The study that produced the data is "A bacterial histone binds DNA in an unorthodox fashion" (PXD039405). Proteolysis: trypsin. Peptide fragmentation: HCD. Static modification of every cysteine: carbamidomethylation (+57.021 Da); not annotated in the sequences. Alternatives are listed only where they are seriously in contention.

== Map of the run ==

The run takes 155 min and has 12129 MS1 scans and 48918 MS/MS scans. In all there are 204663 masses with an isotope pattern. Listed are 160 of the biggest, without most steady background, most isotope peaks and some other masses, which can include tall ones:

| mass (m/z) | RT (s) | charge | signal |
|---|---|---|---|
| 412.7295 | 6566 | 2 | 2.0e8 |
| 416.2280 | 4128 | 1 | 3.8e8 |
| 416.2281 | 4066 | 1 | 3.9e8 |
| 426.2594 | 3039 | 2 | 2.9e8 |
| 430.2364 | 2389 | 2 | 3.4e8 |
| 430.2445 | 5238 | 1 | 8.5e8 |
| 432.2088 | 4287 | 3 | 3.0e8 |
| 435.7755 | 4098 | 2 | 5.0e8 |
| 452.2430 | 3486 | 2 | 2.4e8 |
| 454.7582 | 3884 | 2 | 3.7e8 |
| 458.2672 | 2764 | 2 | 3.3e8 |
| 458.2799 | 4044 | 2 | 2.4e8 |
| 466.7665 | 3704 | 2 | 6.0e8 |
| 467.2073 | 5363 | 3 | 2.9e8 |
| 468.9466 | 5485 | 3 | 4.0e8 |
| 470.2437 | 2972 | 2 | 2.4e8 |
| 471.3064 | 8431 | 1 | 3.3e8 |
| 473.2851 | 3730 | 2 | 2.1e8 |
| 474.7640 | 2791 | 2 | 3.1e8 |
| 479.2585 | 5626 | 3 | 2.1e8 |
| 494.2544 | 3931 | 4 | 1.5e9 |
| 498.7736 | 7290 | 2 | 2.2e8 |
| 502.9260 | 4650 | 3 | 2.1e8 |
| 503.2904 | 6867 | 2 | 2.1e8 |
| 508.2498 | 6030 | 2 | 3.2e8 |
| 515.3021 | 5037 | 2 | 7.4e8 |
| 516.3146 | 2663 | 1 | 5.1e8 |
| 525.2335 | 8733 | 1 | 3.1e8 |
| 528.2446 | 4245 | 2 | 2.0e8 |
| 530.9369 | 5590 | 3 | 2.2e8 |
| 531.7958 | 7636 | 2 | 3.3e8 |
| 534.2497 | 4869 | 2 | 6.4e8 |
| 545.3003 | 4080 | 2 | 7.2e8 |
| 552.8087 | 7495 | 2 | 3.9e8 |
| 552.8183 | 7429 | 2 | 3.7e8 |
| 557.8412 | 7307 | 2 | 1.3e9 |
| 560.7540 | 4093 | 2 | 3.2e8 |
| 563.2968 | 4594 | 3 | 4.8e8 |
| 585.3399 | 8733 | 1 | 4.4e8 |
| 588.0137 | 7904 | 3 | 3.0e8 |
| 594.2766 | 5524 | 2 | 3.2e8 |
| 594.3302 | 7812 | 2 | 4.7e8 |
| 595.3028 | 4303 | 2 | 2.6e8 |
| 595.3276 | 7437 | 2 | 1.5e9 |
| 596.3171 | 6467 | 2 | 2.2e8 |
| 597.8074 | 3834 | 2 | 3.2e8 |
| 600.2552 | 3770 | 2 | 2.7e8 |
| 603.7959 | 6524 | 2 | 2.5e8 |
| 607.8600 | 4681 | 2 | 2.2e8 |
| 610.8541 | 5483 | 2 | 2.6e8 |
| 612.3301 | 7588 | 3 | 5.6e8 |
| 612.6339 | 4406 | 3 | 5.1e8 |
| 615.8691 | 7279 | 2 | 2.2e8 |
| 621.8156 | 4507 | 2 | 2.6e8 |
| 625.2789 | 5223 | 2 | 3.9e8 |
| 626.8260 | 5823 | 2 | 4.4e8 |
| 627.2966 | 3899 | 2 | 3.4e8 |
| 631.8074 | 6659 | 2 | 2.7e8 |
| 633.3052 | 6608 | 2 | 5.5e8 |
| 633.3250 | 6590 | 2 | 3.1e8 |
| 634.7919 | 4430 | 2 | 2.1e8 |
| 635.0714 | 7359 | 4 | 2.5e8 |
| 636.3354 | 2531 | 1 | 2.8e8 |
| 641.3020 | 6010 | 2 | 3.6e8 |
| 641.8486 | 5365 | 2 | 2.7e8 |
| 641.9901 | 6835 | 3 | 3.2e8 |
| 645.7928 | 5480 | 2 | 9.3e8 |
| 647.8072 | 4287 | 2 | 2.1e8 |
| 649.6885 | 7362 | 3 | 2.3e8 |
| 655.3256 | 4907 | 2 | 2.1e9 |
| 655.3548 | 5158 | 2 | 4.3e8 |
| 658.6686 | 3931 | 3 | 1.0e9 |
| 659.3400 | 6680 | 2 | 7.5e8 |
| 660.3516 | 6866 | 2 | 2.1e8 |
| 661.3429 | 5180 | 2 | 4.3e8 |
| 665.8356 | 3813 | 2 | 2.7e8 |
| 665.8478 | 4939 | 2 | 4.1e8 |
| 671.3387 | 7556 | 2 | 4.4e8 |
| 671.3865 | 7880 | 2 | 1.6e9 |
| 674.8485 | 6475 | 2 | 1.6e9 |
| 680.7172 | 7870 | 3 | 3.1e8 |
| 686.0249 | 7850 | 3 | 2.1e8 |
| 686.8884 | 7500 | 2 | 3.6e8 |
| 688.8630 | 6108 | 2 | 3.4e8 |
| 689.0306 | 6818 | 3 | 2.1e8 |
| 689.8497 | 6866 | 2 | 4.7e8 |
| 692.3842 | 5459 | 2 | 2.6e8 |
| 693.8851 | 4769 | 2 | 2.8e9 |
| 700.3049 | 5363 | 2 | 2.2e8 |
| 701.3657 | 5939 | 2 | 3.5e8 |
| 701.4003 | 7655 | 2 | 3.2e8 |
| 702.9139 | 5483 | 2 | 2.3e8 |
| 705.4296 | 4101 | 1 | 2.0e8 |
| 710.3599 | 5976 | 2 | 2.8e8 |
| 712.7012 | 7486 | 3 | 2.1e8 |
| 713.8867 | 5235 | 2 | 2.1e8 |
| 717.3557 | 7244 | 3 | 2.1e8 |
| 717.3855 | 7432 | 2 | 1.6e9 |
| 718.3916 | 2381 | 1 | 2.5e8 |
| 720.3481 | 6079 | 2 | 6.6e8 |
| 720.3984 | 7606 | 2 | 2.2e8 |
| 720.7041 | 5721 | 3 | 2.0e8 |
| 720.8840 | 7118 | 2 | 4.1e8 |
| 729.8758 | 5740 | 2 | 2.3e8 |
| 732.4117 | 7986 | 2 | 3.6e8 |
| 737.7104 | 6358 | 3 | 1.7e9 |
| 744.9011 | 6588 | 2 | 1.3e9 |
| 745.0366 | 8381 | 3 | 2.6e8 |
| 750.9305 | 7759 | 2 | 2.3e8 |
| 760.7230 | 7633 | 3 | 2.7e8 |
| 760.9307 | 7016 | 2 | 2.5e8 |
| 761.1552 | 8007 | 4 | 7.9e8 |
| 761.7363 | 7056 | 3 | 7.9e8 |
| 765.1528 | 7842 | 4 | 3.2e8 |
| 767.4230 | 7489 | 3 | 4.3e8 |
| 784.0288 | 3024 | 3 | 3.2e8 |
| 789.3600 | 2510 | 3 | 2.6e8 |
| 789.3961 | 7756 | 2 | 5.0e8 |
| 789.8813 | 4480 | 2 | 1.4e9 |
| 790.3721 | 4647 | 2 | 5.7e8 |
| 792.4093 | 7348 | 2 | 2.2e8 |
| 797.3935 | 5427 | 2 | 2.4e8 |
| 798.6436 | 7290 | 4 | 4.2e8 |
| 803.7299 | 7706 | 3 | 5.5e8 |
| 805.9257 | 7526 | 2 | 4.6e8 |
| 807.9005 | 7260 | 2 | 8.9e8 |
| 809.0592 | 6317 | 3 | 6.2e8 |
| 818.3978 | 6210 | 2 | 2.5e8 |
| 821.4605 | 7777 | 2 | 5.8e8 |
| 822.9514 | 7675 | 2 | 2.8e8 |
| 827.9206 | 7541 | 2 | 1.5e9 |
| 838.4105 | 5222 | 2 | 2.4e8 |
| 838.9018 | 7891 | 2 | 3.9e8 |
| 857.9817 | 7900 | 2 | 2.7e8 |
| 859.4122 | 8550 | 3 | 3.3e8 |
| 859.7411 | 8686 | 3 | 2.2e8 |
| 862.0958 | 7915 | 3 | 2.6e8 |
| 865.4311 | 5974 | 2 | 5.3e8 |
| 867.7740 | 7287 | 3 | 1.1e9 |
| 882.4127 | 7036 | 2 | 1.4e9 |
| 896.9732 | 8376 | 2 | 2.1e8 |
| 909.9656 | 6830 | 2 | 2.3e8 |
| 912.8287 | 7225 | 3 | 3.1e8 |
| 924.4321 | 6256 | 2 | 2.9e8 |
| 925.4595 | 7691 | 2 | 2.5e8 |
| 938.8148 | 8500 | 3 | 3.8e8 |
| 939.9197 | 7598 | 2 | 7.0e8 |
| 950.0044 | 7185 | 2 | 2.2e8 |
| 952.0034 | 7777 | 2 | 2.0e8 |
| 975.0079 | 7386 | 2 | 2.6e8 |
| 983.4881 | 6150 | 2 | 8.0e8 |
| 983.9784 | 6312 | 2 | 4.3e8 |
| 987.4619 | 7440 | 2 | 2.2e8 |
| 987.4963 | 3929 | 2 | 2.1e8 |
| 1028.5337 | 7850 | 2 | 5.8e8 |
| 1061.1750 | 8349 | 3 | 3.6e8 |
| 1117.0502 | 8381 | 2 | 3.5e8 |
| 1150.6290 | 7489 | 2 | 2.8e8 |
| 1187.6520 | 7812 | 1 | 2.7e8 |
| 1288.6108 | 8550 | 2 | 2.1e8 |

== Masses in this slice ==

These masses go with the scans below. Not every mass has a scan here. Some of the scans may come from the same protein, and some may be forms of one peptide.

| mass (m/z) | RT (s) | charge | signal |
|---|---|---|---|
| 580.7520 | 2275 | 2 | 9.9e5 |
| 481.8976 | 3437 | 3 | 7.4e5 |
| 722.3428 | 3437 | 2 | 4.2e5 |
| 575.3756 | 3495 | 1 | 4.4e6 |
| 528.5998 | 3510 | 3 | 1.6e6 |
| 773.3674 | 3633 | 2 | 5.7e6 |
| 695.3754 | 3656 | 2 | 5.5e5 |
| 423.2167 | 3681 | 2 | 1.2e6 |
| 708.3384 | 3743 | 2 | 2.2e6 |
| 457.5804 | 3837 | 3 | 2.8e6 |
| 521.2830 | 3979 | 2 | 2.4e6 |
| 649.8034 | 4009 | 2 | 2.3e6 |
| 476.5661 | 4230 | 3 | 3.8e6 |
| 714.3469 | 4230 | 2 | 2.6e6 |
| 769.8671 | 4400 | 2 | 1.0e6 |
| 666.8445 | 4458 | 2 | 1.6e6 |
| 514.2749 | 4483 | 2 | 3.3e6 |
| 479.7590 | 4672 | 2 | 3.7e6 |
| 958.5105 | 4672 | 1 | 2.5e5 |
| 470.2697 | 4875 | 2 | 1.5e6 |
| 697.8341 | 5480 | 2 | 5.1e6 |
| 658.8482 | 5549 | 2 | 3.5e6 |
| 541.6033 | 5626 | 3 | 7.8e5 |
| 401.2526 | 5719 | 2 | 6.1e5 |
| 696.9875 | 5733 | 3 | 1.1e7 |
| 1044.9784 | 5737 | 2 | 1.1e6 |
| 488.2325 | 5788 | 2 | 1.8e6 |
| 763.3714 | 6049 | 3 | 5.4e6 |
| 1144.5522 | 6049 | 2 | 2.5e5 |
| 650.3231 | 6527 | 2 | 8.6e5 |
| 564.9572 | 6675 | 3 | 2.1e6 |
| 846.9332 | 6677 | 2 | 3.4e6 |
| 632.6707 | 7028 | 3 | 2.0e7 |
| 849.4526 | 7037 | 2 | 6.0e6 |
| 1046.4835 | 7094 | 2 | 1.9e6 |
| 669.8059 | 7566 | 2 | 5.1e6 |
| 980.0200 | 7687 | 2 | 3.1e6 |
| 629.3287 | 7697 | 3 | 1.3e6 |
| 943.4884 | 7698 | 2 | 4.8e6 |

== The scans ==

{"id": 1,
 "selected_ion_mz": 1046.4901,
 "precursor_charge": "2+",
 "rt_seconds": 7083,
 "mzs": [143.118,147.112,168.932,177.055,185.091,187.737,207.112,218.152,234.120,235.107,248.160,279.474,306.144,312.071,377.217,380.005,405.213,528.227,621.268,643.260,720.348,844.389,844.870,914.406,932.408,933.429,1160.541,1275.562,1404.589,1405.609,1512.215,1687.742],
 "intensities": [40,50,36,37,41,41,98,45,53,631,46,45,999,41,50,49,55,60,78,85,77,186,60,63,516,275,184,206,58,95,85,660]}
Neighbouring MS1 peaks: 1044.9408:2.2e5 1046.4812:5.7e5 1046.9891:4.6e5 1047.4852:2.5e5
Interpreted peaks: {"147.112": "y1", "248.160": "y2", "621.268": "y5", "720.348": "y6", "932.408": "y8", "1275.562": "y11", "1404.589": "y12", "1687.742": "y15", "844.389": "y15++", "235.107": "b2", "306.144": "b3", "405.213": "b4", "1160.541": "b11", "914.406": "y8-H2O", "207.112": "a2", "377.217": "a4", "185.091": "internal PS", "528.227": "internal PSVED"}
Interpretation: AYAVPSVEDDLPDVEEDTK
Estimated probability: 0.90
Protein: RNA polymerase sigma factor (rp32, Q6MI57)

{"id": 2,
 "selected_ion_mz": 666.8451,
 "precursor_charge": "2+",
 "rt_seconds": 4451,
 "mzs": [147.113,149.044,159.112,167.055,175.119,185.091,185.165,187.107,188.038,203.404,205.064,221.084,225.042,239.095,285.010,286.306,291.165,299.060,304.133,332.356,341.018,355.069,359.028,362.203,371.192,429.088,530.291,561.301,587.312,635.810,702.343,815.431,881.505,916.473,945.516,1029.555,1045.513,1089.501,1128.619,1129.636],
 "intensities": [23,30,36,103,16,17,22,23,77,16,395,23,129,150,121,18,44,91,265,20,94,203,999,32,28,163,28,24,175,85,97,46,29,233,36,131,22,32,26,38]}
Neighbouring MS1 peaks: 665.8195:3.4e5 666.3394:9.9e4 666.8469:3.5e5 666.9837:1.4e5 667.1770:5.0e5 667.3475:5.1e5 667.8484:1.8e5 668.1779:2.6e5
Interpreted peaks: {"147.113": "y1", "291.165": "y3", "362.203": "y4", "530.291": "y6", "587.312": "y7", "702.343": "y8", "815.431": "y9", "916.473": "y10", "1029.555": "y11", "1128.619": "y12", "205.064": "b2", "304.133": "b3", "187.107": "y2-NH3"}
Interpretation: GM[Oxidation]VITIDGPAASGK
Estimated probability: 0.99
Protein: Cytidylate kinase (cmk, Q6MP09)

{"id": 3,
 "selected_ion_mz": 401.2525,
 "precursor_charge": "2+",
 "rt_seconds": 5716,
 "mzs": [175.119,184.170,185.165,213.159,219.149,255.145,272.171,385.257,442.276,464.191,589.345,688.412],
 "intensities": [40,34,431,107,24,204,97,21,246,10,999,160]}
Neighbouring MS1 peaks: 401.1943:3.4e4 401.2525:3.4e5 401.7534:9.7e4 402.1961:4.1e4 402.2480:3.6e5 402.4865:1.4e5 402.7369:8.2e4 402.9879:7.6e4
Interpreted peaks: {"175.119": "y1", "272.171": "y2", "385.257": "y3", "442.276": "y4", "589.345": "y5", "688.412": "y6", "213.159": "b2", "255.145": "y2-NH3", "185.165": "a2"}
Interpretation: IVFGIPR
Estimated probability: 0.99
Protein: Glycerol-3-phosphate dehydrogenase (glpD, Q6MR87)

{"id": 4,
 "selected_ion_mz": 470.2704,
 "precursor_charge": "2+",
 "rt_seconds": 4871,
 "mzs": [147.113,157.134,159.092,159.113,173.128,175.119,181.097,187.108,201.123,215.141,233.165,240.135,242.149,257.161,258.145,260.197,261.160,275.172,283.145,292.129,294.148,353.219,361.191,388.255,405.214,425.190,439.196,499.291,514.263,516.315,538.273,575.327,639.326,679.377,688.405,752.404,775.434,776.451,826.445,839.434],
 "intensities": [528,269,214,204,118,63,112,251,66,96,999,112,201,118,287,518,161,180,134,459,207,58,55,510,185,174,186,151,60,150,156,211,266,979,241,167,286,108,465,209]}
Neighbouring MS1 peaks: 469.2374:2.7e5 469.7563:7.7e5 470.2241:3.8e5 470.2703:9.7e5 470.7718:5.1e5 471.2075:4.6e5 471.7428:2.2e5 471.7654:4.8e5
Interpreted peaks: {"147.113": "y1", "275.172": "y2", "388.255": "y3", "516.315": "y4", "679.377": "y5", "826.445": "y6", "261.160": "b2", "257.161": "y2-H2O", "258.145": "y2-NH3", "499.291": "y4-NH3", "405.214": "y6-NH3++", "233.165": "a2", "242.149": "internal QL", "292.129": "internal YQ", "439.196": "internal FYQ"}
Interpretation: LFYQLQK
Estimated probability: 0.99
Protein: RNA polymerase sigma factor (rp32, Q6MI57)

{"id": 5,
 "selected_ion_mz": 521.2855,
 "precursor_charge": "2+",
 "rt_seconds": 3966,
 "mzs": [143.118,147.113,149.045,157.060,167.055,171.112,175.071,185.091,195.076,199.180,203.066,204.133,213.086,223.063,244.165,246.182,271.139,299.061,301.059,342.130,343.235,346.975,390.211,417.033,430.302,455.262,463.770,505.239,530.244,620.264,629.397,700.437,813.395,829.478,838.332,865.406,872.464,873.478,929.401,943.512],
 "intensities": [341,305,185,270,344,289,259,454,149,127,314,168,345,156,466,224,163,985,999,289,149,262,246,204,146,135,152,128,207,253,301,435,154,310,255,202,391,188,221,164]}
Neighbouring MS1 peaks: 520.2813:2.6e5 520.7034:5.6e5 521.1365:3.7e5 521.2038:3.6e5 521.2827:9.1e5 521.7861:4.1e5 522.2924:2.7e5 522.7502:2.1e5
Interpreted peaks: {"147.113": "y1", "246.182": "y2", "430.302": "y4", "629.397": "y6", "700.437": "y7", "829.478": "y8", "463.770": "y9++", "213.086": "b2", "342.130": "b3", "195.076": "b2-H2O", "185.091": "a2", "271.139": "internal AAQ"}
Interpretation: DPEAAQALVK
Estimated probability: 0.90
Protein: RNA polymerase sigma factor (rp32, Q6MI57)

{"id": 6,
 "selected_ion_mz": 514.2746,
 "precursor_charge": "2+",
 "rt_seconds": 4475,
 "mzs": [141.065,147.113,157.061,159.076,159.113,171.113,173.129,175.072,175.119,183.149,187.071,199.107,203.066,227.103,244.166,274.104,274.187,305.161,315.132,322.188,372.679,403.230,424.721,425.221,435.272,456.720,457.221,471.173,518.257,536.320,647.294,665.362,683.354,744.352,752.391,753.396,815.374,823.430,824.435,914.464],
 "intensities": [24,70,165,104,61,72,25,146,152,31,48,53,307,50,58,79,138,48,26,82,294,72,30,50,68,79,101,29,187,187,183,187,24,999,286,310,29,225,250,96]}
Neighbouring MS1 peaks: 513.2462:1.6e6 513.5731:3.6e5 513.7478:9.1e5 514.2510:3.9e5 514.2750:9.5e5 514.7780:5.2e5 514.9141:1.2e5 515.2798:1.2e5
Interpreted peaks: {"175.119": "y1", "274.187": "y2", "403.230": "y3", "518.257": "y4", "647.294": "y5", "744.352": "y6", "372.679": "y6++", "914.464": "y8", "171.113": "b2", "199.107": "internal PE-CO", "227.103": "internal PE", "471.173": "internal PEDE"}
Interpretation: LGIPEDEVR
Estimated probability: 0.99
Protein: RNA polymerase sigma factor (rp32, Q6MI57)

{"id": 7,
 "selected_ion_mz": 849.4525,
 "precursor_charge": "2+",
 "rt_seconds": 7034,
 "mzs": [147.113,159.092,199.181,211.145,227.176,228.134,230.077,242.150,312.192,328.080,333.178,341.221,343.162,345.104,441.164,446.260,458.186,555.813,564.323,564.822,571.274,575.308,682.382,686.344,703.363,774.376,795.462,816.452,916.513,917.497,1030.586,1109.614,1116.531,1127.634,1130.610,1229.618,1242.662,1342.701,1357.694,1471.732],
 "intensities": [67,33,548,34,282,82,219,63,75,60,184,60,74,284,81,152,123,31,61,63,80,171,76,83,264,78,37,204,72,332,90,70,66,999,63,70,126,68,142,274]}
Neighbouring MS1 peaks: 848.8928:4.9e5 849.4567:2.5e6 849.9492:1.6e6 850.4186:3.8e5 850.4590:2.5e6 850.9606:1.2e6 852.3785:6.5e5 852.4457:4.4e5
Interpreted peaks: {"147.113": "y1", "333.178": "y3", "446.260": "y4", "575.308": "y5", "703.363": "y6", "816.452": "y7", "917.497": "y8", "1030.586": "y9", "1127.634": "y10", "564.323": "y10++", "1242.662": "y11", "1357.694": "y12", "1471.732": "y13", "227.176": "b2", "341.221": "b3", "571.274": "b5", "686.344": "y6-NH3", "1109.614": "y10-H2O", "555.813": "y10-NH3++", "199.181": "a2", "211.145": "internal PL", "228.134": "internal LN", "230.077": "internal ND", "242.150": "internal LQ", "312.192": "internal PLT", "343.162": "internal LND", "345.104": "internal NDD", "458.186": "internal LNDD", "682.382": "internal PLTLQE", "564.822": "y10++ isotope"}
Interpretation: ILNDDPLTLQEIGEK
Estimated probability: 0.99
Protein: RNA polymerase sigma factor (rp32, Q6MI57)

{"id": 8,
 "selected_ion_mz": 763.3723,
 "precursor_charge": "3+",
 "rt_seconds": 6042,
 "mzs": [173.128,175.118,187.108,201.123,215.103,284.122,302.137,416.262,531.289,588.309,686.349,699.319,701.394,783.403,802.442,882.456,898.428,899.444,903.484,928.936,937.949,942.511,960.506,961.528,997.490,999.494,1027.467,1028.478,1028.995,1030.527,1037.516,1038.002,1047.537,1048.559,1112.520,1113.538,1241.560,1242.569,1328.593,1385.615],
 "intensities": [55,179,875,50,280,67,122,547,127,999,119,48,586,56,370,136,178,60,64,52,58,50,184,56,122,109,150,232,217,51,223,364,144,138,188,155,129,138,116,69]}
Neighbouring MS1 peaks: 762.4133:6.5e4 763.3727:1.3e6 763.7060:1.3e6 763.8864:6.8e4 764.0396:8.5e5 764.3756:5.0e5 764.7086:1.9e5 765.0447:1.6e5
Interpreted peaks: {"175.118": "y1", "416.262": "y3", "531.289": "y4", "588.309": "y5", "701.394": "y6", "802.442": "y7", "903.484": "y8", "960.506": "y9", "1047.537": "y10", "1037.516": "y19++", "215.103": "b2", "302.137": "b3", "686.349": "b6", "783.403": "b7", "882.456": "b8", "997.490": "b9", "1112.520": "b10", "1241.560": "b11", "1328.593": "b12", "1385.615": "b13", "942.511": "y9-H2O", "1030.527": "y10-NH3", "928.936": "y17-NH3++", "1028.995": "y19-NH3++", "284.122": "b3-H2O", "187.108": "a2", "173.128": "internal SL-CO", "201.123": "internal SL", "1242.569": "b11 isotope"}
Interpretation: DVSLDRPVDDESGTTLGDLQR
Estimated probability: 0.95
Protein: RNA polymerase sigma factor (rp32, Q6MI57)

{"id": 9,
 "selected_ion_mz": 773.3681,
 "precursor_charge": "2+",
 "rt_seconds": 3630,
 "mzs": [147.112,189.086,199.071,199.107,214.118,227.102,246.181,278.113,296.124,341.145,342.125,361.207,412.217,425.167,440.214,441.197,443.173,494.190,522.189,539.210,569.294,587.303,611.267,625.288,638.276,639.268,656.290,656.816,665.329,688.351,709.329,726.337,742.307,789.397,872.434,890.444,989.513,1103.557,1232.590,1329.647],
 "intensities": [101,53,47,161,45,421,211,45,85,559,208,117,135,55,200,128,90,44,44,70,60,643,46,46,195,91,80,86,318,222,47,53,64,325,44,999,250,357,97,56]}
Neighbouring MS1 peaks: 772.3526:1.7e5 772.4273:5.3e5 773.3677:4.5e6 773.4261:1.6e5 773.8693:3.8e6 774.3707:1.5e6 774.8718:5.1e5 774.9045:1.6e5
Interpreted peaks: {"147.112": "y1", "246.181": "y2", "361.207": "y3", "587.303": "y5", "688.351": "y6", "789.397": "y7", "890.444": "y8", "989.513": "y9", "1103.557": "y10", "1232.590": "y11", "1329.647": "y12", "665.329": "y12++", "443.173": "b4", "656.290": "b6", "569.294": "y5-H2O", "872.434": "y8-H2O", "656.816": "y12-NH3++", "199.071": "b2-H2O", "296.124": "b3-H2O", "425.167": "b4-H2O", "539.210": "b5-H2O", "638.276": "b6-H2O", "189.086": "a2", "199.107": "internal TP", "214.118": "internal NV", "227.102": "internal PE", "341.145": "internal PEN", "440.214": "internal PENV", "441.197": "internal PEDV"}
Interpretation: ESPENVTTTPEDVK
Estimated probability: 0.99
Protein: Glycerol-3-phosphate dehydrogenase (glpD, Q6MR87)

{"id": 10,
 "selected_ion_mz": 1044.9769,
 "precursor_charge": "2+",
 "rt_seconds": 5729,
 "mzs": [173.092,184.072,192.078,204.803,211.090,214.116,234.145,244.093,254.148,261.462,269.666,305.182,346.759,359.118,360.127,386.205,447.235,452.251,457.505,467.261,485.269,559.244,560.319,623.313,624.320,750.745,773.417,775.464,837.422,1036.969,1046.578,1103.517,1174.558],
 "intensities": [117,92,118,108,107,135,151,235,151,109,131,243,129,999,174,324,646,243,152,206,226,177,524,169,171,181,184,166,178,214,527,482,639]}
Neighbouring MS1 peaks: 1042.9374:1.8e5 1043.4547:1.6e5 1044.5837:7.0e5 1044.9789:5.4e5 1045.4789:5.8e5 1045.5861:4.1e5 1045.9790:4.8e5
Interpreted peaks: {"234.145": "y2", "305.182": "y3", "452.251": "y4", "623.313": "y6", "837.422": "y8", "1103.517": "y10", "1174.558": "y11", "244.093": "b2", "359.118": "b3", "559.244": "b5"}
Interpretation: DQDVTDQIAHEDVGNFASK
Estimated probability: 0.99
Protein: Cytidylate kinase (cmk, Q6MP09)

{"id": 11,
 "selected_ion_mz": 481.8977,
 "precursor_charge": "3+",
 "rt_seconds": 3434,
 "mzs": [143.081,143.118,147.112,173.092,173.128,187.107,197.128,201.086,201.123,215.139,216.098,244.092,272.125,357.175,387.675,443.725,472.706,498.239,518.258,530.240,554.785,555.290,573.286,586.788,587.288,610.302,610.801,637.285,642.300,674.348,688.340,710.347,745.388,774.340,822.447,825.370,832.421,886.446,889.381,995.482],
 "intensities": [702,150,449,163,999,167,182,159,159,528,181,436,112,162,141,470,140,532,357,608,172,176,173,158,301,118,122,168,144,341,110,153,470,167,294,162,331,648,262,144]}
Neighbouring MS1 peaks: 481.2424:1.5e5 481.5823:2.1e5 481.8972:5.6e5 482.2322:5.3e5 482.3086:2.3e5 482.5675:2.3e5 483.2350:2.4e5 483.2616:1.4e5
Interpreted peaks: {"147.112": "y1", "637.285": "y5", "774.340": "y6", "387.675": "y6++", "889.381": "y7", "530.240": "y9++", "586.788": "y10++", "143.081": "b2", "272.125": "b3", "573.286": "y5-CH4SO", "710.347": "y6-CH4SO", "825.370": "y7-CH4SO", "995.482": "y9-CH4SO", "498.239": "y9-CH4SO++", "554.785": "y10-CH4SO++", "642.300": "y11-H2O++", "555.290": "y10-CH4SO++ isotope"}
Interpretation: AAELGLDHEDM[Oxidation]VK
Estimated probability: 0.99
Protein: Cytidylate kinase (cmk, Q6MP09)

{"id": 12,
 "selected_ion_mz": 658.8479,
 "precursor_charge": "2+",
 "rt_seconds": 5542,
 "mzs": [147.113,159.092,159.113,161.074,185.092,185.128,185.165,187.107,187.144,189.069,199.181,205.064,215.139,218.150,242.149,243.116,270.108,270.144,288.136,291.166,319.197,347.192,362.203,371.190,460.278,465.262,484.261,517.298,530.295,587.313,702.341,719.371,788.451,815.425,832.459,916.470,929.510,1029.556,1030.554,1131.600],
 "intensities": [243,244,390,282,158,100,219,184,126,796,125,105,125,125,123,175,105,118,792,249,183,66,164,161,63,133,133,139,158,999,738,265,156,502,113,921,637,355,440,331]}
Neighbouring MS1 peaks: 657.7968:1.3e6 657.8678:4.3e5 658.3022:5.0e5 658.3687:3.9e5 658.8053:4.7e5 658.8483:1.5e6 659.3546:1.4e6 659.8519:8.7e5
Compared with scan 2, the neutral mass is about 15.99 Da lighter. Recurring here: scan 2's y3, y4, y6, y7, y8, y9, y10 and y11. Shifted by that mass: that scan's b2 to 189.069, b3 to 288.136.
Interpreted peaks: {"147.113": "y1", "291.166": "y3", "362.203": "y4", "530.295": "y6", "587.313": "y7", "702.341": "y8", "815.425": "y9", "916.470": "y10", "1029.556": "y11", "189.069": "b2", "288.136": "b3", "187.107": "y2-NH3", "484.261": "b5-H2O", "161.074": "a2", "187.144": "internal IT-CO", "215.139": "internal IT", "270.108": "internal DGP", "1030.554": "y11 isotope"}
Interpretation: GMVITIDGPAASGK
Estimated probability: 0.99
Protein: Cytidylate kinase (cmk, Q6MP09)

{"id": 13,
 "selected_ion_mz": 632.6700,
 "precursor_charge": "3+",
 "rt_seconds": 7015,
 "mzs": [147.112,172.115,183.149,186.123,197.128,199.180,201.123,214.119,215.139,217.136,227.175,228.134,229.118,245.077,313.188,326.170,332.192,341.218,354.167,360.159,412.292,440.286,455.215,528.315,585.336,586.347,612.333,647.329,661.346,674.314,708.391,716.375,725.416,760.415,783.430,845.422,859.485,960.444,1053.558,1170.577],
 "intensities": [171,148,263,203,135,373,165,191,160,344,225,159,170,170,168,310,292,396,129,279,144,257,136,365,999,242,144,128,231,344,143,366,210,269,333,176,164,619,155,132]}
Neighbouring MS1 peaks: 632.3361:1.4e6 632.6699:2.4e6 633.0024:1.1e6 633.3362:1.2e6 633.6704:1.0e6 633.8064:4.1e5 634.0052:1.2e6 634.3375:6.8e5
Interpreted peaks: {"147.112": "y1", "332.192": "y3", "528.315": "y5", "585.336": "y6", "716.375": "y7", "845.422": "y8", "960.444": "y9", "1170.577": "y11", "227.175": "b2", "341.218": "b3", "440.286": "b4", "725.416": "b7", "201.123": "y2-NH3", "708.391": "b7-NH3", "199.180": "a2", "412.292": "a4", "186.123": "internal NV-CO", "197.128": "internal PV", "214.119": "internal NV", "228.134": "internal IN", "229.118": "internal ID", "245.077": "internal DE", "313.188": "internal NVV", "326.170": "internal PID", "455.215": "internal EPID"}
Interpretation: IINVVGEPIDEMGPVNAK selected as M+1
Estimated probability: 0.90
Protein: ATP synthase subunit beta (atpD, Q6MGM7)

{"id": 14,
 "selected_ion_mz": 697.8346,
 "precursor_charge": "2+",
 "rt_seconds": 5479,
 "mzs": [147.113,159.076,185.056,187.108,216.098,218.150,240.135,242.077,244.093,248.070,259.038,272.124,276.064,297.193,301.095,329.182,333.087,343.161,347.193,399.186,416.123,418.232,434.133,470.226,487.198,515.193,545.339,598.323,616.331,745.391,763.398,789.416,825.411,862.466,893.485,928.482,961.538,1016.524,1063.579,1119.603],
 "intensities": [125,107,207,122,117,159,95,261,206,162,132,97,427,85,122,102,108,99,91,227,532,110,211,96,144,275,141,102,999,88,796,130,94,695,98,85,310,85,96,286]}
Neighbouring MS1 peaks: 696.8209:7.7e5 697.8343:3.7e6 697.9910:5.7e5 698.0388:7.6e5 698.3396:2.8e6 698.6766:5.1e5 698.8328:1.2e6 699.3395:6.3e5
Interpreted peaks: {"147.113": "y1", "218.150": "y2", "347.193": "y3", "418.232": "y4", "616.331": "y6", "763.398": "y7", "862.466": "y8", "961.538": "y9", "1119.603": "y11", "276.064": "b2", "333.087": "b3", "434.133": "b4", "329.182": "y3-H2O", "598.323": "y6-H2O", "745.391": "y7-H2O", "416.123": "b4-H2O", "515.193": "b5-H2O", "248.070": "a2", "159.076": "internal GT", "272.124": "internal AEA", "399.186": "internal PTAE", "470.226": "internal PTAEA"}
Interpretation: DCGTVVFPTAEAK
Estimated probability: 0.99
Protein: Cytidylate kinase (cmk, Q6MP09)

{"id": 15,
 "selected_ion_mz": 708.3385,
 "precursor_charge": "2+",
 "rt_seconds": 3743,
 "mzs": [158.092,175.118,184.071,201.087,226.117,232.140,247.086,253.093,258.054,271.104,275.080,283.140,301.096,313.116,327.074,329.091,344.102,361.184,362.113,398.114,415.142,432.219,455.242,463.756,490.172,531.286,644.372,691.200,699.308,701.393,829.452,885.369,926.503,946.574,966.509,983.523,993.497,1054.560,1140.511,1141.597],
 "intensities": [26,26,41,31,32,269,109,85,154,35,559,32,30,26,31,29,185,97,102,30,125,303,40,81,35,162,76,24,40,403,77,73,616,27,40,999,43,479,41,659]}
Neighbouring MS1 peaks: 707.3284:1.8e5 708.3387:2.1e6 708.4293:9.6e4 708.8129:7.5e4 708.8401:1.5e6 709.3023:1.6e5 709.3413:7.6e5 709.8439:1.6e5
Interpreted peaks: {"175.118": "y1", "232.140": "y2", "361.184": "y3", "432.219": "y4", "531.286": "y5", "644.372": "y6", "701.393": "y7", "829.452": "y8", "926.503": "y9", "463.756": "y9++", "983.523": "y10", "1054.560": "y11", "1141.597": "y12", "275.080": "b2", "362.113": "b3", "490.172": "b5", "158.092": "y1-NH3", "455.242": "y9-NH3++", "966.509": "y10-NH3", "258.054": "b2-NH3", "344.102": "b3-H2O", "415.142": "b4-H2O", "247.086": "a2", "201.087": "internal AE", "226.117": "internal PQ", "283.140": "internal GPQ"}
Interpretation: NCSAGPQGLVAEGR
Estimated probability: 0.99
Protein: Cytidylate kinase (cmk, Q6MP09)

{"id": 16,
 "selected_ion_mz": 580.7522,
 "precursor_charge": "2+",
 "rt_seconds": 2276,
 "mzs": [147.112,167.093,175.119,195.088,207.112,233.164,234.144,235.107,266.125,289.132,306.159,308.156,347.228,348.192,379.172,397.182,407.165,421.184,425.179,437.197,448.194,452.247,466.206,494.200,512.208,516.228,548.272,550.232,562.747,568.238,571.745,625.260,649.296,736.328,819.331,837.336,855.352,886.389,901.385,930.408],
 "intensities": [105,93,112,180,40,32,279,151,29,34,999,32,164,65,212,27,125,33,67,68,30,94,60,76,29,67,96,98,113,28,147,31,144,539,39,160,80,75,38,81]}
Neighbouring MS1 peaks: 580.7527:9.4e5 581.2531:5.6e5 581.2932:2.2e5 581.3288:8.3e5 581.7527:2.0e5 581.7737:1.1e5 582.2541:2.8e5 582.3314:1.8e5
Interpreted peaks: {"175.119": "y1", "306.159": "y2", "421.184": "y3", "550.232": "y4", "649.296": "y5", "736.328": "y6", "437.197": "y7++", "930.408": "y8", "516.228": "y9++", "425.179": "b4", "512.208": "b5", "855.352": "b8", "289.132": "y2-NH3", "407.165": "b4-H2O", "494.200": "b5-H2O", "837.336": "b8-H2O", "397.182": "a4", "571.745": "precursor-H2O++", "167.093": "internal GH-CO", "195.088": "internal GH"}
Interpretation: ETGHSVEDMR
Estimated probability: 0.99
Protein: Glycerol-3-phosphate dehydrogenase (glpD, Q6MR87)

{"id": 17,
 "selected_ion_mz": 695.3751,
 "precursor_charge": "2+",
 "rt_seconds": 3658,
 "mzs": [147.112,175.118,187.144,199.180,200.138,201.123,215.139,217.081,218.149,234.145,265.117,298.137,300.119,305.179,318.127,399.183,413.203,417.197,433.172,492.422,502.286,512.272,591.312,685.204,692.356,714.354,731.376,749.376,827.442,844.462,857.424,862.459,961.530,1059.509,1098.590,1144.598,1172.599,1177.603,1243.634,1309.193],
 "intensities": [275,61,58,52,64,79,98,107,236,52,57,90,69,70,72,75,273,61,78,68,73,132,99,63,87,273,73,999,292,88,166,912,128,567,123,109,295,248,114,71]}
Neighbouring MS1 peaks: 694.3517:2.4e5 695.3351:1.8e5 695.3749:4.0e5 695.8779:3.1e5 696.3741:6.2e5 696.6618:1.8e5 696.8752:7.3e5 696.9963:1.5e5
Interpreted peaks: {"147.112": "y1", "218.149": "y2", "1177.603": "y10", "857.424": "b7", "1059.509": "b9", "1172.599": "b10", "1243.634": "b11", "200.138": "y2-H2O", "201.123": "y2-NH3", "1144.598": "a10"}
Interpretation: VLTREEEMALAK
Estimated probability: 0.90
Protein: RNA polymerase sigma factor (rp32, Q6MI57)

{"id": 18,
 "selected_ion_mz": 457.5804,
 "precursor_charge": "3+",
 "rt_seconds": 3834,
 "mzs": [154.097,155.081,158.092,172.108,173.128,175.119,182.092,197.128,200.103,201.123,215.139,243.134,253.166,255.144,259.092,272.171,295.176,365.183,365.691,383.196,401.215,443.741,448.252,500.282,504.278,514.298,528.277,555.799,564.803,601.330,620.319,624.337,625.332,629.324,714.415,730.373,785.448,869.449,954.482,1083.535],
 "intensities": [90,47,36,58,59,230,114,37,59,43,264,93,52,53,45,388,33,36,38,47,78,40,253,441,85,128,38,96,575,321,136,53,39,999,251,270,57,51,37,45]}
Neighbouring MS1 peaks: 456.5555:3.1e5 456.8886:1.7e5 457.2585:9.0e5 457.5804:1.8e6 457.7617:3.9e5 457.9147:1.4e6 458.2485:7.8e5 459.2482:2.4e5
Interpreted peaks: {"175.119": "y1", "504.278": "y4", "730.373": "y6", "365.691": "y6++", "443.741": "y7++", "500.282": "y8++", "564.803": "y9++", "629.324": "y10++", "243.134": "b2", "158.092": "y1-NH3", "869.449": "y7-NH3", "555.799": "y9-H2O++", "620.319": "y10-H2O++", "624.337": "b5-NH3", "215.139": "a2", "173.128": "internal LS-CO", "201.123": "internal LS", "259.092": "internal EE", "528.277": "internal EEIR"}
Interpretation: IEEIRPELSER
Estimated probability: 0.98
Protein: RNA polymerase sigma factor (rp32, Q6MI57)
Apparently also in the isolation window: QALSLEPR, charge 2, m/z 457.26; its peaks: b2 200.103, y2 272.171, y3 401.215, y4 514.298, y5 601.330, y6 714.415, y7 785.448

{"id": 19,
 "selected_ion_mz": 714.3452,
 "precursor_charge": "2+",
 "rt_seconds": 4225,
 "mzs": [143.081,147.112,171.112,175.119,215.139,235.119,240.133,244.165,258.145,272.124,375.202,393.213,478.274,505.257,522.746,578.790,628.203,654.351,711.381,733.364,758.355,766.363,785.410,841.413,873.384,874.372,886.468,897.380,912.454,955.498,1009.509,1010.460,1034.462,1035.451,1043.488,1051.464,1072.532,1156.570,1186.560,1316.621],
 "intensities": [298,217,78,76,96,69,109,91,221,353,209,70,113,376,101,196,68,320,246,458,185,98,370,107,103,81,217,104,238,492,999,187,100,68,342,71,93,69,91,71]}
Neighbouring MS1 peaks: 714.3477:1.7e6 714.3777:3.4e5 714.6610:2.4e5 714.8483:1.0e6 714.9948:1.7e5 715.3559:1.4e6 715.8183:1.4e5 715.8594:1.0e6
Against scan 11, this peptide measures about 16.00 Da lighter. The peaks in common include that scan's b2, b3 and y1. Moved by the same mass, divided by the ion's charge: that scan's y6 to 758.355, y7 to 873.384, y10++ to 578.790.
Interpreted peaks: {"147.112": "y1", "758.355": "y6", "873.384": "y7", "1043.488": "y9", "1156.570": "y10", "578.790": "y10++", "143.081": "b2", "272.124": "b3", "1051.464": "b10"}
Interpretation: AAELGLDHEDMVK
Estimated probability: 0.99
Protein: Cytidylate kinase (cmk, Q6MP09)

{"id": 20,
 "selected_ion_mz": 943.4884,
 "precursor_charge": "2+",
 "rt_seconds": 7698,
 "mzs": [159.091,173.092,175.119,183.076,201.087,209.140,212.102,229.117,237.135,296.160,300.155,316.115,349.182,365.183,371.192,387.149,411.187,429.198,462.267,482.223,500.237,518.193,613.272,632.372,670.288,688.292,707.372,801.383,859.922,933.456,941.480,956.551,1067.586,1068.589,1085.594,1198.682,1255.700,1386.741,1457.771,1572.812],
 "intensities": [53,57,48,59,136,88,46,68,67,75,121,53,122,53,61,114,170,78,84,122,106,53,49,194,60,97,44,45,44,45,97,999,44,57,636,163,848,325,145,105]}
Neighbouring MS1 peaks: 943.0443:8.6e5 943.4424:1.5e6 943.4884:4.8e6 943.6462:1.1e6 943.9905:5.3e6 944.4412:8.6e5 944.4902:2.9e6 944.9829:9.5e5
Interpreted peaks: {"175.119": "y1", "349.182": "y3", "462.267": "y4", "632.372": "y6", "956.551": "y9", "1085.594": "y10", "1198.682": "y11", "1255.700": "y12", "1386.741": "y13", "1457.771": "y14", "1572.812": "y15", "201.087": "b2", "429.198": "b4", "500.237": "b5", "688.292": "b7", "801.383": "b8", "1067.586": "y10-H2O", "183.076": "b2-H2O", "296.160": "b3-H2O", "411.187": "b4-H2O", "482.223": "b5-H2O", "670.288": "b7-H2O", "173.092": "a2", "212.102": "internal PN", "229.117": "internal LD", "300.155": "internal ALD", "371.192": "internal ALDA", "1068.589": "y10-H2O isotope"}
Interpretation: EALDAMGIEPNIGLISSR
Estimated probability: 0.99
Protein: RNA polymerase sigma factor (rp32, Q6MI57)

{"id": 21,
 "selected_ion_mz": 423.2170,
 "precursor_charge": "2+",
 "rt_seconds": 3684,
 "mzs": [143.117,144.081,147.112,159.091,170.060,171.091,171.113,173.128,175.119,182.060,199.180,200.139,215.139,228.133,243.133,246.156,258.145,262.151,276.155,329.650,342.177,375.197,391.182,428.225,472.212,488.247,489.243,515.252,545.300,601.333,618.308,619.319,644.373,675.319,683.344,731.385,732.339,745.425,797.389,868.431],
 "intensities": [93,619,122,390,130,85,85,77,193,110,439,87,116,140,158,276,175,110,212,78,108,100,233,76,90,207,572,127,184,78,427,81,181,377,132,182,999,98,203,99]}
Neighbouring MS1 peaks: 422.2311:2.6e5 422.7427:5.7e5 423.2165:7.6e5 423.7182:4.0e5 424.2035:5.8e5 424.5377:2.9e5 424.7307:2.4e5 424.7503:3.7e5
Interpreted peaks: {"175.119": "y1", "246.156": "y2", "375.197": "y3", "489.243": "y4", "675.319": "y5", "732.339": "y6", "171.113": "b2", "472.212": "y4-NH3", "329.650": "y5-NH3++", "143.117": "a2", "159.091": "W immonium"}
Interpretation: LGWNEAR
Estimated probability: 0.99
Protein: Glycerol-3-phosphate dehydrogenase (glpD, Q6MR87)

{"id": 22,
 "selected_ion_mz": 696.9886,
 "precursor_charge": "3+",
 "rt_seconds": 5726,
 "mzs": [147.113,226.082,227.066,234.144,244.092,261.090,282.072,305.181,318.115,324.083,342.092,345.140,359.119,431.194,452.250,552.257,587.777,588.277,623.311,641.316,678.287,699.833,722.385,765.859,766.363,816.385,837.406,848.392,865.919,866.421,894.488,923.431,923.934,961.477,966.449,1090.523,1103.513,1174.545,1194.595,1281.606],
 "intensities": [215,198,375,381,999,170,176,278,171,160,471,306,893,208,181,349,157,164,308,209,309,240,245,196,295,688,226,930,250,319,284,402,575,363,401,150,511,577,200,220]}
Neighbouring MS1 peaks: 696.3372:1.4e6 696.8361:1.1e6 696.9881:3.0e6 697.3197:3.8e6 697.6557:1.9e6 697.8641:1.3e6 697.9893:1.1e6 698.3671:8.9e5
Same neutral mass as scan 10, in a different charge state and at about the same time. Recurring here: that scan's b3, y2, y3, y4, y6, y8, y10 and y11.
Interpreted peaks: {"147.113": "y1", "234.144": "y2", "305.181": "y3", "452.250": "y4", "623.311": "y6", "722.385": "y7", "837.406": "y8", "966.449": "y9", "1103.513": "y10", "552.257": "y10++", "1174.545": "y11", "587.777": "y11++", "765.859": "y14++", "816.385": "y15++", "865.919": "y16++", "923.431": "y17++", "244.092": "b2", "359.119": "b3", "699.833": "y13-NH3++", "226.082": "b2-H2O", "227.066": "b2-NH3", "342.092": "b3-NH3", "345.140": "internal TDQ", "588.277": "y11++ isotope", "766.363": "y14++ isotope", "866.421": "y16++ isotope", "923.934": "y17++ isotope"}
Interpretation: DQDVTDQIAHEDVGNFASK
Estimated probability: 0.99
Protein: Cytidylate kinase (cmk, Q6MP09)
Apparently also in the isolation window: LGMELGLCDQQK, charge 2, m/z 696.34; its peaks: b4 431.194, y5 678.287, y7 848.392, y8 961.477, y9 1090.523

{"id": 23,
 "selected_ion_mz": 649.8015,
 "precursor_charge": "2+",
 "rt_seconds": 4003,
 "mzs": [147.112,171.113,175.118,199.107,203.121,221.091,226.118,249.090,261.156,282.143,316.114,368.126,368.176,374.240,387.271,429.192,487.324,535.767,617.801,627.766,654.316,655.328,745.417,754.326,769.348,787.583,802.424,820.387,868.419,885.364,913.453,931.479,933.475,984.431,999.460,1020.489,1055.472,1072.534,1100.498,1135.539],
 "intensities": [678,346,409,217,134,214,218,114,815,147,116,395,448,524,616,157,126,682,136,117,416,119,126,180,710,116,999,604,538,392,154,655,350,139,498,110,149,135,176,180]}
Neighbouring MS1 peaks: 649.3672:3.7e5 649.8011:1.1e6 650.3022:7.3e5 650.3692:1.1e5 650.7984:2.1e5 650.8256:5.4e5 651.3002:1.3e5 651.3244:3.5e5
Interpreted peaks: {"147.112": "y1", "261.156": "y2", "374.240": "y3", "487.324": "y4", "745.417": "y6", "802.424": "y7", "931.479": "y8", "1135.539": "y10", "221.091": "b2", "368.126": "b3", "913.453": "y8-H2O", "617.801": "precursor-CH4SO++", "316.114": "internal EGE"}
Interpretation: YGM[Oxidation]EGEEILNK
Estimated probability: 0.99
Protein: Glycerol-3-phosphate dehydrogenase (glpD, Q6MR87)

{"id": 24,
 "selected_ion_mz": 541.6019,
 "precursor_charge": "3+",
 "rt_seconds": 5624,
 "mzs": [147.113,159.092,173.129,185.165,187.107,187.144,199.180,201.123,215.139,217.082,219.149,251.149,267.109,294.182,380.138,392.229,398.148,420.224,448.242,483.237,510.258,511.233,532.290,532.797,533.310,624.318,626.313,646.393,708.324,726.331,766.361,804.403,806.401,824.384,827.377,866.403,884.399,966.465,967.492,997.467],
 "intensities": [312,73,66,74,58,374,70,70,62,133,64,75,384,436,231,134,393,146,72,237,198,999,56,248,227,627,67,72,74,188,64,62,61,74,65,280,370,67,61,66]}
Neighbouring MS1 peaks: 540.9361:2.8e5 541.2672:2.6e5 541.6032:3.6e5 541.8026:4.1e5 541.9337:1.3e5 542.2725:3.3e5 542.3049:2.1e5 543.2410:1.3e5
Interpreted peaks: {"147.113": "y1", "294.182": "y2", "510.258": "y4", "726.331": "y6", "827.377": "y7", "884.399": "y8", "267.109": "b2", "398.148": "b3", "511.233": "b4", "624.318": "b5", "448.242": "b8++", "708.324": "y6-H2O", "380.138": "b3-H2O", "483.237": "a4", "217.082": "internal TD"}
Interpretation: HEMIIIGTTDTDFK selected as M+2
Estimated probability: 0.90
Protein: Glycerol-3-phosphate dehydrogenase (glpD, Q6MR87)

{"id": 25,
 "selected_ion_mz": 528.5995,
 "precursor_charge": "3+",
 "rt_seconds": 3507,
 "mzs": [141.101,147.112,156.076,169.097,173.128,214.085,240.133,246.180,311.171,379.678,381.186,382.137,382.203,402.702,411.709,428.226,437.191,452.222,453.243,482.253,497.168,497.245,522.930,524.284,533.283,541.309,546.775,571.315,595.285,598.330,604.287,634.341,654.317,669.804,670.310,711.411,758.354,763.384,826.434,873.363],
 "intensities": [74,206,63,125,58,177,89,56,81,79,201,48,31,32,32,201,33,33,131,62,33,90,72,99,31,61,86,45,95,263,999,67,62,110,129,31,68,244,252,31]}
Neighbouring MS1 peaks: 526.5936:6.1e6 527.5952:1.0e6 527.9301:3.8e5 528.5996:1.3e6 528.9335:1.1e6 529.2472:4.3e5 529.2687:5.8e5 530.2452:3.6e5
Compared with scan 19, this peptide measures about 156.10 Da heavier. Recurring here: scan 19's y1 and y6. Shifted by that mass: scan 19's b3 to 428.226 (b4 here).
Interpreted peaks: {"147.112": "y1", "246.180": "y2", "758.354": "y6", "379.678": "y6++", "873.363": "y7", "437.191": "y7++", "428.226": "b4", "541.309": "b5", "598.330": "b6", "711.411": "b7", "826.434": "b8", "482.253": "b9++", "546.775": "b10++", "604.287": "b11++", "669.804": "b12++", "670.310": "y12-NH3++", "524.284": "b5-NH3", "595.285": "b11-H2O++", "522.930": "precursor-NH3+++", "382.137": "internal DHE"}
Interpretation: RAAELGLDHEDMVK
Estimated probability: 0.99
Protein: Cytidylate kinase (cmk, Q6MP09)

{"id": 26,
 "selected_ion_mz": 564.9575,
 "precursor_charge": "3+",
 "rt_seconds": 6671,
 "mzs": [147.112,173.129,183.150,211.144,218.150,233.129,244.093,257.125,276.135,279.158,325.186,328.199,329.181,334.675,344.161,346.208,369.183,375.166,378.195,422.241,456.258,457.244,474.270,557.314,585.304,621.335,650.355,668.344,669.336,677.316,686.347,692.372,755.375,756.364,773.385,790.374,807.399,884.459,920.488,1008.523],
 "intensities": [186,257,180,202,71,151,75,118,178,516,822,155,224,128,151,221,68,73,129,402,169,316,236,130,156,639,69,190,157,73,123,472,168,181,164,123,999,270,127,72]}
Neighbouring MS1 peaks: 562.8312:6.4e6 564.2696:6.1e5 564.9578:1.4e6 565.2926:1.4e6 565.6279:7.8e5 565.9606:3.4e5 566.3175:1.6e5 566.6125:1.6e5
Interpreted peaks: {"147.112": "y1", "218.150": "y2", "346.208": "y3", "474.270": "y4", "621.335": "y5", "692.372": "y6", "807.399": "y7", "920.488": "y8", "211.144": "b2", "325.186": "b3", "422.241": "b4", "585.304": "b5", "686.347": "b6", "773.385": "b7", "328.199": "y3-H2O", "329.181": "y3-NH3", "456.258": "y4-H2O", "457.244": "y4-NH3", "790.374": "y7-NH3", "668.344": "b6-H2O", "755.375": "b7-H2O", "756.364": "b7-NH3", "183.150": "a2", "257.125": "internal QQ", "276.135": "internal FQ", "375.166": "internal NPY", "677.316": "internal PYTSID"}
Interpretation: PLNPYTSIDAFQQAK
Estimated probability: 0.99
Protein: Glycerol-3-phosphate dehydrogenase (glpD, Q6MR87)

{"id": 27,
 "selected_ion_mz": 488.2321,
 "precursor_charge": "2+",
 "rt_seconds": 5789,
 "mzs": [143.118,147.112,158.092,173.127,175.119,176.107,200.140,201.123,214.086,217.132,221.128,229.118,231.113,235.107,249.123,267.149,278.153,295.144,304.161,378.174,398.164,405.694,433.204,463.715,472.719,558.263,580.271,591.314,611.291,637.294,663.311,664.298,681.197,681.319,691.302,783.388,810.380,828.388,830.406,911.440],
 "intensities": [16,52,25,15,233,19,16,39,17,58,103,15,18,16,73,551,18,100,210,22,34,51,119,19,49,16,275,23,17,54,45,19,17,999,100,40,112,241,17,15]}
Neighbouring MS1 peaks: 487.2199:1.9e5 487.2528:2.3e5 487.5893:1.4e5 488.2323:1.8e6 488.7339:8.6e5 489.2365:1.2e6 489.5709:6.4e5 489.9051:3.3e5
Interpreted peaks: {"175.119": "y1", "304.161": "y2", "433.204": "y3", "580.271": "y4", "681.319": "y5", "828.388": "y6", "295.144": "b2", "158.092": "y1-NH3", "663.311": "y5-H2O", "664.298": "y5-NH3", "810.380": "y6-H2O", "405.694": "y6-H2O++", "267.149": "a2", "221.128": "internal FT-CO", "231.113": "internal FT-H2O", "249.123": "internal FT"}
Interpretation: FFTFEER
Estimated probability: 0.99
Protein: Glycerol-3-phosphate dehydrogenase (glpD, Q6MR87)

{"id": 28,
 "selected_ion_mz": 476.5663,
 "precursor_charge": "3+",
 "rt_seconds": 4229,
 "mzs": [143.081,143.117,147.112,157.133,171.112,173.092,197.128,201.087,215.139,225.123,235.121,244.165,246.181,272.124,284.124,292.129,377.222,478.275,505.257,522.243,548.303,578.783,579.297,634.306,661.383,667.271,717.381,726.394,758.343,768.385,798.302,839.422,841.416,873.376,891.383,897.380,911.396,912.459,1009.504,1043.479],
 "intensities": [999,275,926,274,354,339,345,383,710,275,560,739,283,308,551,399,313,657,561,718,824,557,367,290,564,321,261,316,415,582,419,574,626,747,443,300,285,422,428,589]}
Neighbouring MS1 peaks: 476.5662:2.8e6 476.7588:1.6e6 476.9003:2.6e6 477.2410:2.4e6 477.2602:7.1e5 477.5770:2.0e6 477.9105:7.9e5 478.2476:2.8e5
The same neutral mass as scan 19, at another charge and at about the same time. Recurring here: scan 19's b2, b3, y1, y6, y7, y9 and y10++.
Interpreted peaks: {"147.112": "y1", "246.181": "y2", "377.222": "y3", "758.343": "y6", "873.376": "y7", "1043.479": "y9", "522.243": "y9++", "578.783": "y10++", "143.081": "b2", "272.124": "b3", "634.306": "y11-H2O++"}
Interpretation: AAELGLDHEDMVK
Estimated probability: 0.99
Protein: Cytidylate kinase (cmk, Q6MP09)
Apparently also in the isolation window: IGSYPADFTPHPK, charge 3, m/z 477.24; its peaks: b2 171.112, y2 244.165, y4 478.275, y6 726.394, y7 841.416, y8 912.459, y9 1009.504

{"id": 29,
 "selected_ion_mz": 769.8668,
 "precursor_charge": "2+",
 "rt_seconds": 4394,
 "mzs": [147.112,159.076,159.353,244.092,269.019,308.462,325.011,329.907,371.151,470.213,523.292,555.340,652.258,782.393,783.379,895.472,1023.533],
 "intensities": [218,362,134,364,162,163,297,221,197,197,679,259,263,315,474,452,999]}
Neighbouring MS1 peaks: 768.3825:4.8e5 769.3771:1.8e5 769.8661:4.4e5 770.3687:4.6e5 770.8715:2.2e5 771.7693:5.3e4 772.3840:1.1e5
Interpreted peaks: {"147.112": "y1", "523.292": "y4", "782.393": "y6", "895.472": "y7", "1023.533": "y9", "159.076": "b2", "244.092": "internal NE"}
Interpretation: SANENGALCVNYVK
Estimated probability: 0.90
Protein: Glycerol-3-phosphate dehydrogenase (glpD, Q6MR87)

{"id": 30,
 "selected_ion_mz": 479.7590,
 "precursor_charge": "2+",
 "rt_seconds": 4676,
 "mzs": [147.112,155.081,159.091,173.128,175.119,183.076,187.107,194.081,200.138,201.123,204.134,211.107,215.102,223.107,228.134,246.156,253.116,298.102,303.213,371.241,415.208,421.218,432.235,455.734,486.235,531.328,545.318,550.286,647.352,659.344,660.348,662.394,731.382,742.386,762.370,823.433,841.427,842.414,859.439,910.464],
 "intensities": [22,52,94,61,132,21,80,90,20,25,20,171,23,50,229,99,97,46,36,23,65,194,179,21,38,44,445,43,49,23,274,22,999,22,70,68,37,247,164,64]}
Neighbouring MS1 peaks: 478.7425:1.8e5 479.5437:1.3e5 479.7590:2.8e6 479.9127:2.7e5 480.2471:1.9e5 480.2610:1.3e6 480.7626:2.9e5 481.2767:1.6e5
Interpreted peaks: {"175.119": "y1", "246.156": "y2", "432.235": "y3", "545.318": "y4", "660.348": "y5", "731.382": "y6", "859.439": "y7", "228.134": "b2", "415.208": "y3-NH3", "841.427": "y7-H2O", "842.414": "y7-NH3", "421.218": "y7-H2O++", "211.107": "b2-NH3", "200.138": "a2", "486.235": "internal ADLW", "159.091": "W immonium"}
Interpretation: VQADLWAR
Estimated probability: 0.99
Protein: Glycerol-3-phosphate dehydrogenase (glpD, Q6MR87)

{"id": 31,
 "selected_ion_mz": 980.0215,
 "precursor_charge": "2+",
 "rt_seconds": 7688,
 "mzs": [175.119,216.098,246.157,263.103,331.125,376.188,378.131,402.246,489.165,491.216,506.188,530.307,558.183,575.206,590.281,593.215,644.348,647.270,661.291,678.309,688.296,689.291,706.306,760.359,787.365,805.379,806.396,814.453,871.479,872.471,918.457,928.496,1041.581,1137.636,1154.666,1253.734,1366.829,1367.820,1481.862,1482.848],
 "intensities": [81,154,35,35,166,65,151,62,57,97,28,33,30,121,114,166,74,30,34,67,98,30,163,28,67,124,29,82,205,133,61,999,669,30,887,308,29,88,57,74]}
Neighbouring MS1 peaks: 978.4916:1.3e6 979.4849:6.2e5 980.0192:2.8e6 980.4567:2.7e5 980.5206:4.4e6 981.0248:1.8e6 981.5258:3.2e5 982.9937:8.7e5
Interpreted peaks: {"175.119": "y1", "246.157": "y2", "402.246": "y4", "530.307": "y6", "644.348": "y7", "814.453": "y9", "871.479": "y10", "928.496": "y11", "1041.581": "y12", "1154.666": "y13", "1253.734": "y14", "1366.829": "y15", "872.471": "y18++", "216.098": "b2", "331.125": "b3", "593.215": "b5", "706.306": "b6", "805.379": "b7", "918.457": "b8", "1137.636": "y13-NH3", "575.206": "b5-H2O", "688.296": "b6-H2O", "787.365": "b7-H2O", "678.309": "a6", "263.103": "internal DF", "376.188": "internal FDL", "378.131": "internal DFD", "491.216": "internal DFDL", "506.188": "internal QDFD"}
Interpretation: SQDFDLVIIGGGINGAGVAR
Estimated probability: 0.99
Protein: Glycerol-3-phosphate dehydrogenase (glpD, Q6MR87)

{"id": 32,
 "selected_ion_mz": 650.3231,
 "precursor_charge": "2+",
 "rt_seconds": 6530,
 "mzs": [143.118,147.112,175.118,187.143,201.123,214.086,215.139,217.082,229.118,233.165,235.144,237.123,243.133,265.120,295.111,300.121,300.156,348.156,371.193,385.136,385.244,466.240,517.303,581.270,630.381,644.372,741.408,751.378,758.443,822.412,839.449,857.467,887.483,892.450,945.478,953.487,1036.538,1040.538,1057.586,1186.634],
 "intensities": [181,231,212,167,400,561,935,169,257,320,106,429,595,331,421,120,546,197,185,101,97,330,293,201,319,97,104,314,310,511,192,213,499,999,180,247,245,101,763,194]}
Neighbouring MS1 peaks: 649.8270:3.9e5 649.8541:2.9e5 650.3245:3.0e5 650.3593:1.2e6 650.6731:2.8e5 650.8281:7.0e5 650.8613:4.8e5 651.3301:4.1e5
Interpreted peaks: {"175.118": "y1", "892.450": "y7", "295.111": "b2"}
Interpretation: FM[Oxidation]IPLYQESR
Estimated probability: 0.45
Alternatives: something unlisted (0.55)
Protein: Glycerol-3-phosphate dehydrogenase (glpD, Q6MR87), if the peptide is right
Apparently also in the isolation window: TYTIAGLDGFSR, charge 2, m/z 650.83; its peaks: b2 265.120, y4 466.240, y5 581.270, y7 751.378, y8 822.412, y10 1036.538

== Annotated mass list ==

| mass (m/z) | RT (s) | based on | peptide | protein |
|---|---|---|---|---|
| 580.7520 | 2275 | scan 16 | ETGHSVEDMR | glpD |
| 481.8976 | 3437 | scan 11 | AAELGLDHEDM[Oxidation]VK | cmk |
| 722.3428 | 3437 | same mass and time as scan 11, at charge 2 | AAELGLDHEDM[Oxidation]VK | cmk |
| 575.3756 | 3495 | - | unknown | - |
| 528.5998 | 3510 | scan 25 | RAAELGLDHEDMVK | cmk |
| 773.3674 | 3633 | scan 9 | ESPENVTTTPEDVK | glpD |
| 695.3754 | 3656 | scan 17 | VLTREEEMALAK | rp32 |
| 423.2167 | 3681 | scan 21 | LGWNEAR | glpD |
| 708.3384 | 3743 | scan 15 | NCSAGPQGLVAEGR | cmk |
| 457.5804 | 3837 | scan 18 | IEEIRPELSER | rp32 |
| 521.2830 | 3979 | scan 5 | DPEAAQALVK | rp32 |
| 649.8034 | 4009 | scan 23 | YGM[Oxidation]EGEEILNK | glpD |
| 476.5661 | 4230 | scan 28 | AAELGLDHEDMVK | cmk |
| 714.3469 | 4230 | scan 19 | AAELGLDHEDMVK | cmk |
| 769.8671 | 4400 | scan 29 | SANENGALCVNYVK | glpD |
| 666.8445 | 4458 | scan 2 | GM[Oxidation]VITIDGPAASGK | cmk |
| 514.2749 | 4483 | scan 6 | LGIPEDEVR | rp32 |
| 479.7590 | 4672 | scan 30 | VQADLWAR | glpD |
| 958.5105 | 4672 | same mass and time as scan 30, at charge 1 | VQADLWAR | glpD |
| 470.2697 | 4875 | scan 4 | LFYQLQK | rp32 |
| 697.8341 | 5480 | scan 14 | DCGTVVFPTAEAK | cmk |
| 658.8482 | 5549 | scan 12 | GMVITIDGPAASGK | cmk |
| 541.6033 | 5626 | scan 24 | HEMIIIGTTDTDFK selected as M+2 | glpD |
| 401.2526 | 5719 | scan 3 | IVFGIPR | glpD |
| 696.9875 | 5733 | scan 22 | DQDVTDQIAHEDVGNFASK | cmk |
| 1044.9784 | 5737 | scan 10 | DQDVTDQIAHEDVGNFASK | cmk |
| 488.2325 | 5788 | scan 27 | FFTFEER | glpD |
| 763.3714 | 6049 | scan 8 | DVSLDRPVDDESGTTLGDLQR | rp32 |
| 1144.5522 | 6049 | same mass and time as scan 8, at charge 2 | DVSLDRPVDDESGTTLGDLQR | rp32 |
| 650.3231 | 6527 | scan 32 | FM[Oxidation]IPLYQESR (only a guess) | glpD, if the peptide is right |
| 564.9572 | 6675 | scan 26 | PLNPYTSIDAFQQAK | glpD |
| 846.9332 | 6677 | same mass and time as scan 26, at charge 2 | PLNPYTSIDAFQQAK | glpD |
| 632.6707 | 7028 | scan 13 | IINVVGEPIDEMGPVNAK selected as M+1 | atpD |
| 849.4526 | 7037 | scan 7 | ILNDDPLTLQEIGEK | rp32 |
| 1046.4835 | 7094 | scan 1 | AYAVPSVEDDLPDVEEDTK | rp32 |
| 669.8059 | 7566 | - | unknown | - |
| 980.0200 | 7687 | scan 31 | SQDFDLVIIGGGINGAGVAR | glpD |
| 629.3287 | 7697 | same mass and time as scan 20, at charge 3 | EALDAMGIEPNIGLISSR | rp32 |
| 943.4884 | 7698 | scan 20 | EALDAMGIEPNIGLISSR | rp32 |

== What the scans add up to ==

- Scans 1, 4, 5, 6, 7, 8, 17, 18 and 20: 9 peptides of RNA polymerase sigma factor (rp32, Q6MI57). These scans cover residues 68-86, 115-126, 133-142, 222-228, 231-257, 267-287, 311-321 and 330-344 of its 373 residues.
- Scans 2, 10, 11, 12, 14, 15, 19, 22, 25 and 28: 6 peptides of Cytidylate kinase (cmk, Q6MP09). These scans cover residues 2-15, 81-99, 116-142 and 156-169 of its 217 residues.
- Scans 3, 9, 16, 21, 23, 24, 26, 27, 29, 30 and 31: 11 peptides of Glycerol-3-phosphate dehydrogenase (glpD, Q6MR87). These scans cover residues 18-37, 181-194, 281-315, 394-400, 411-443, 449-459 and 516-522 of its 544 residues. Scan 32 may belong here too.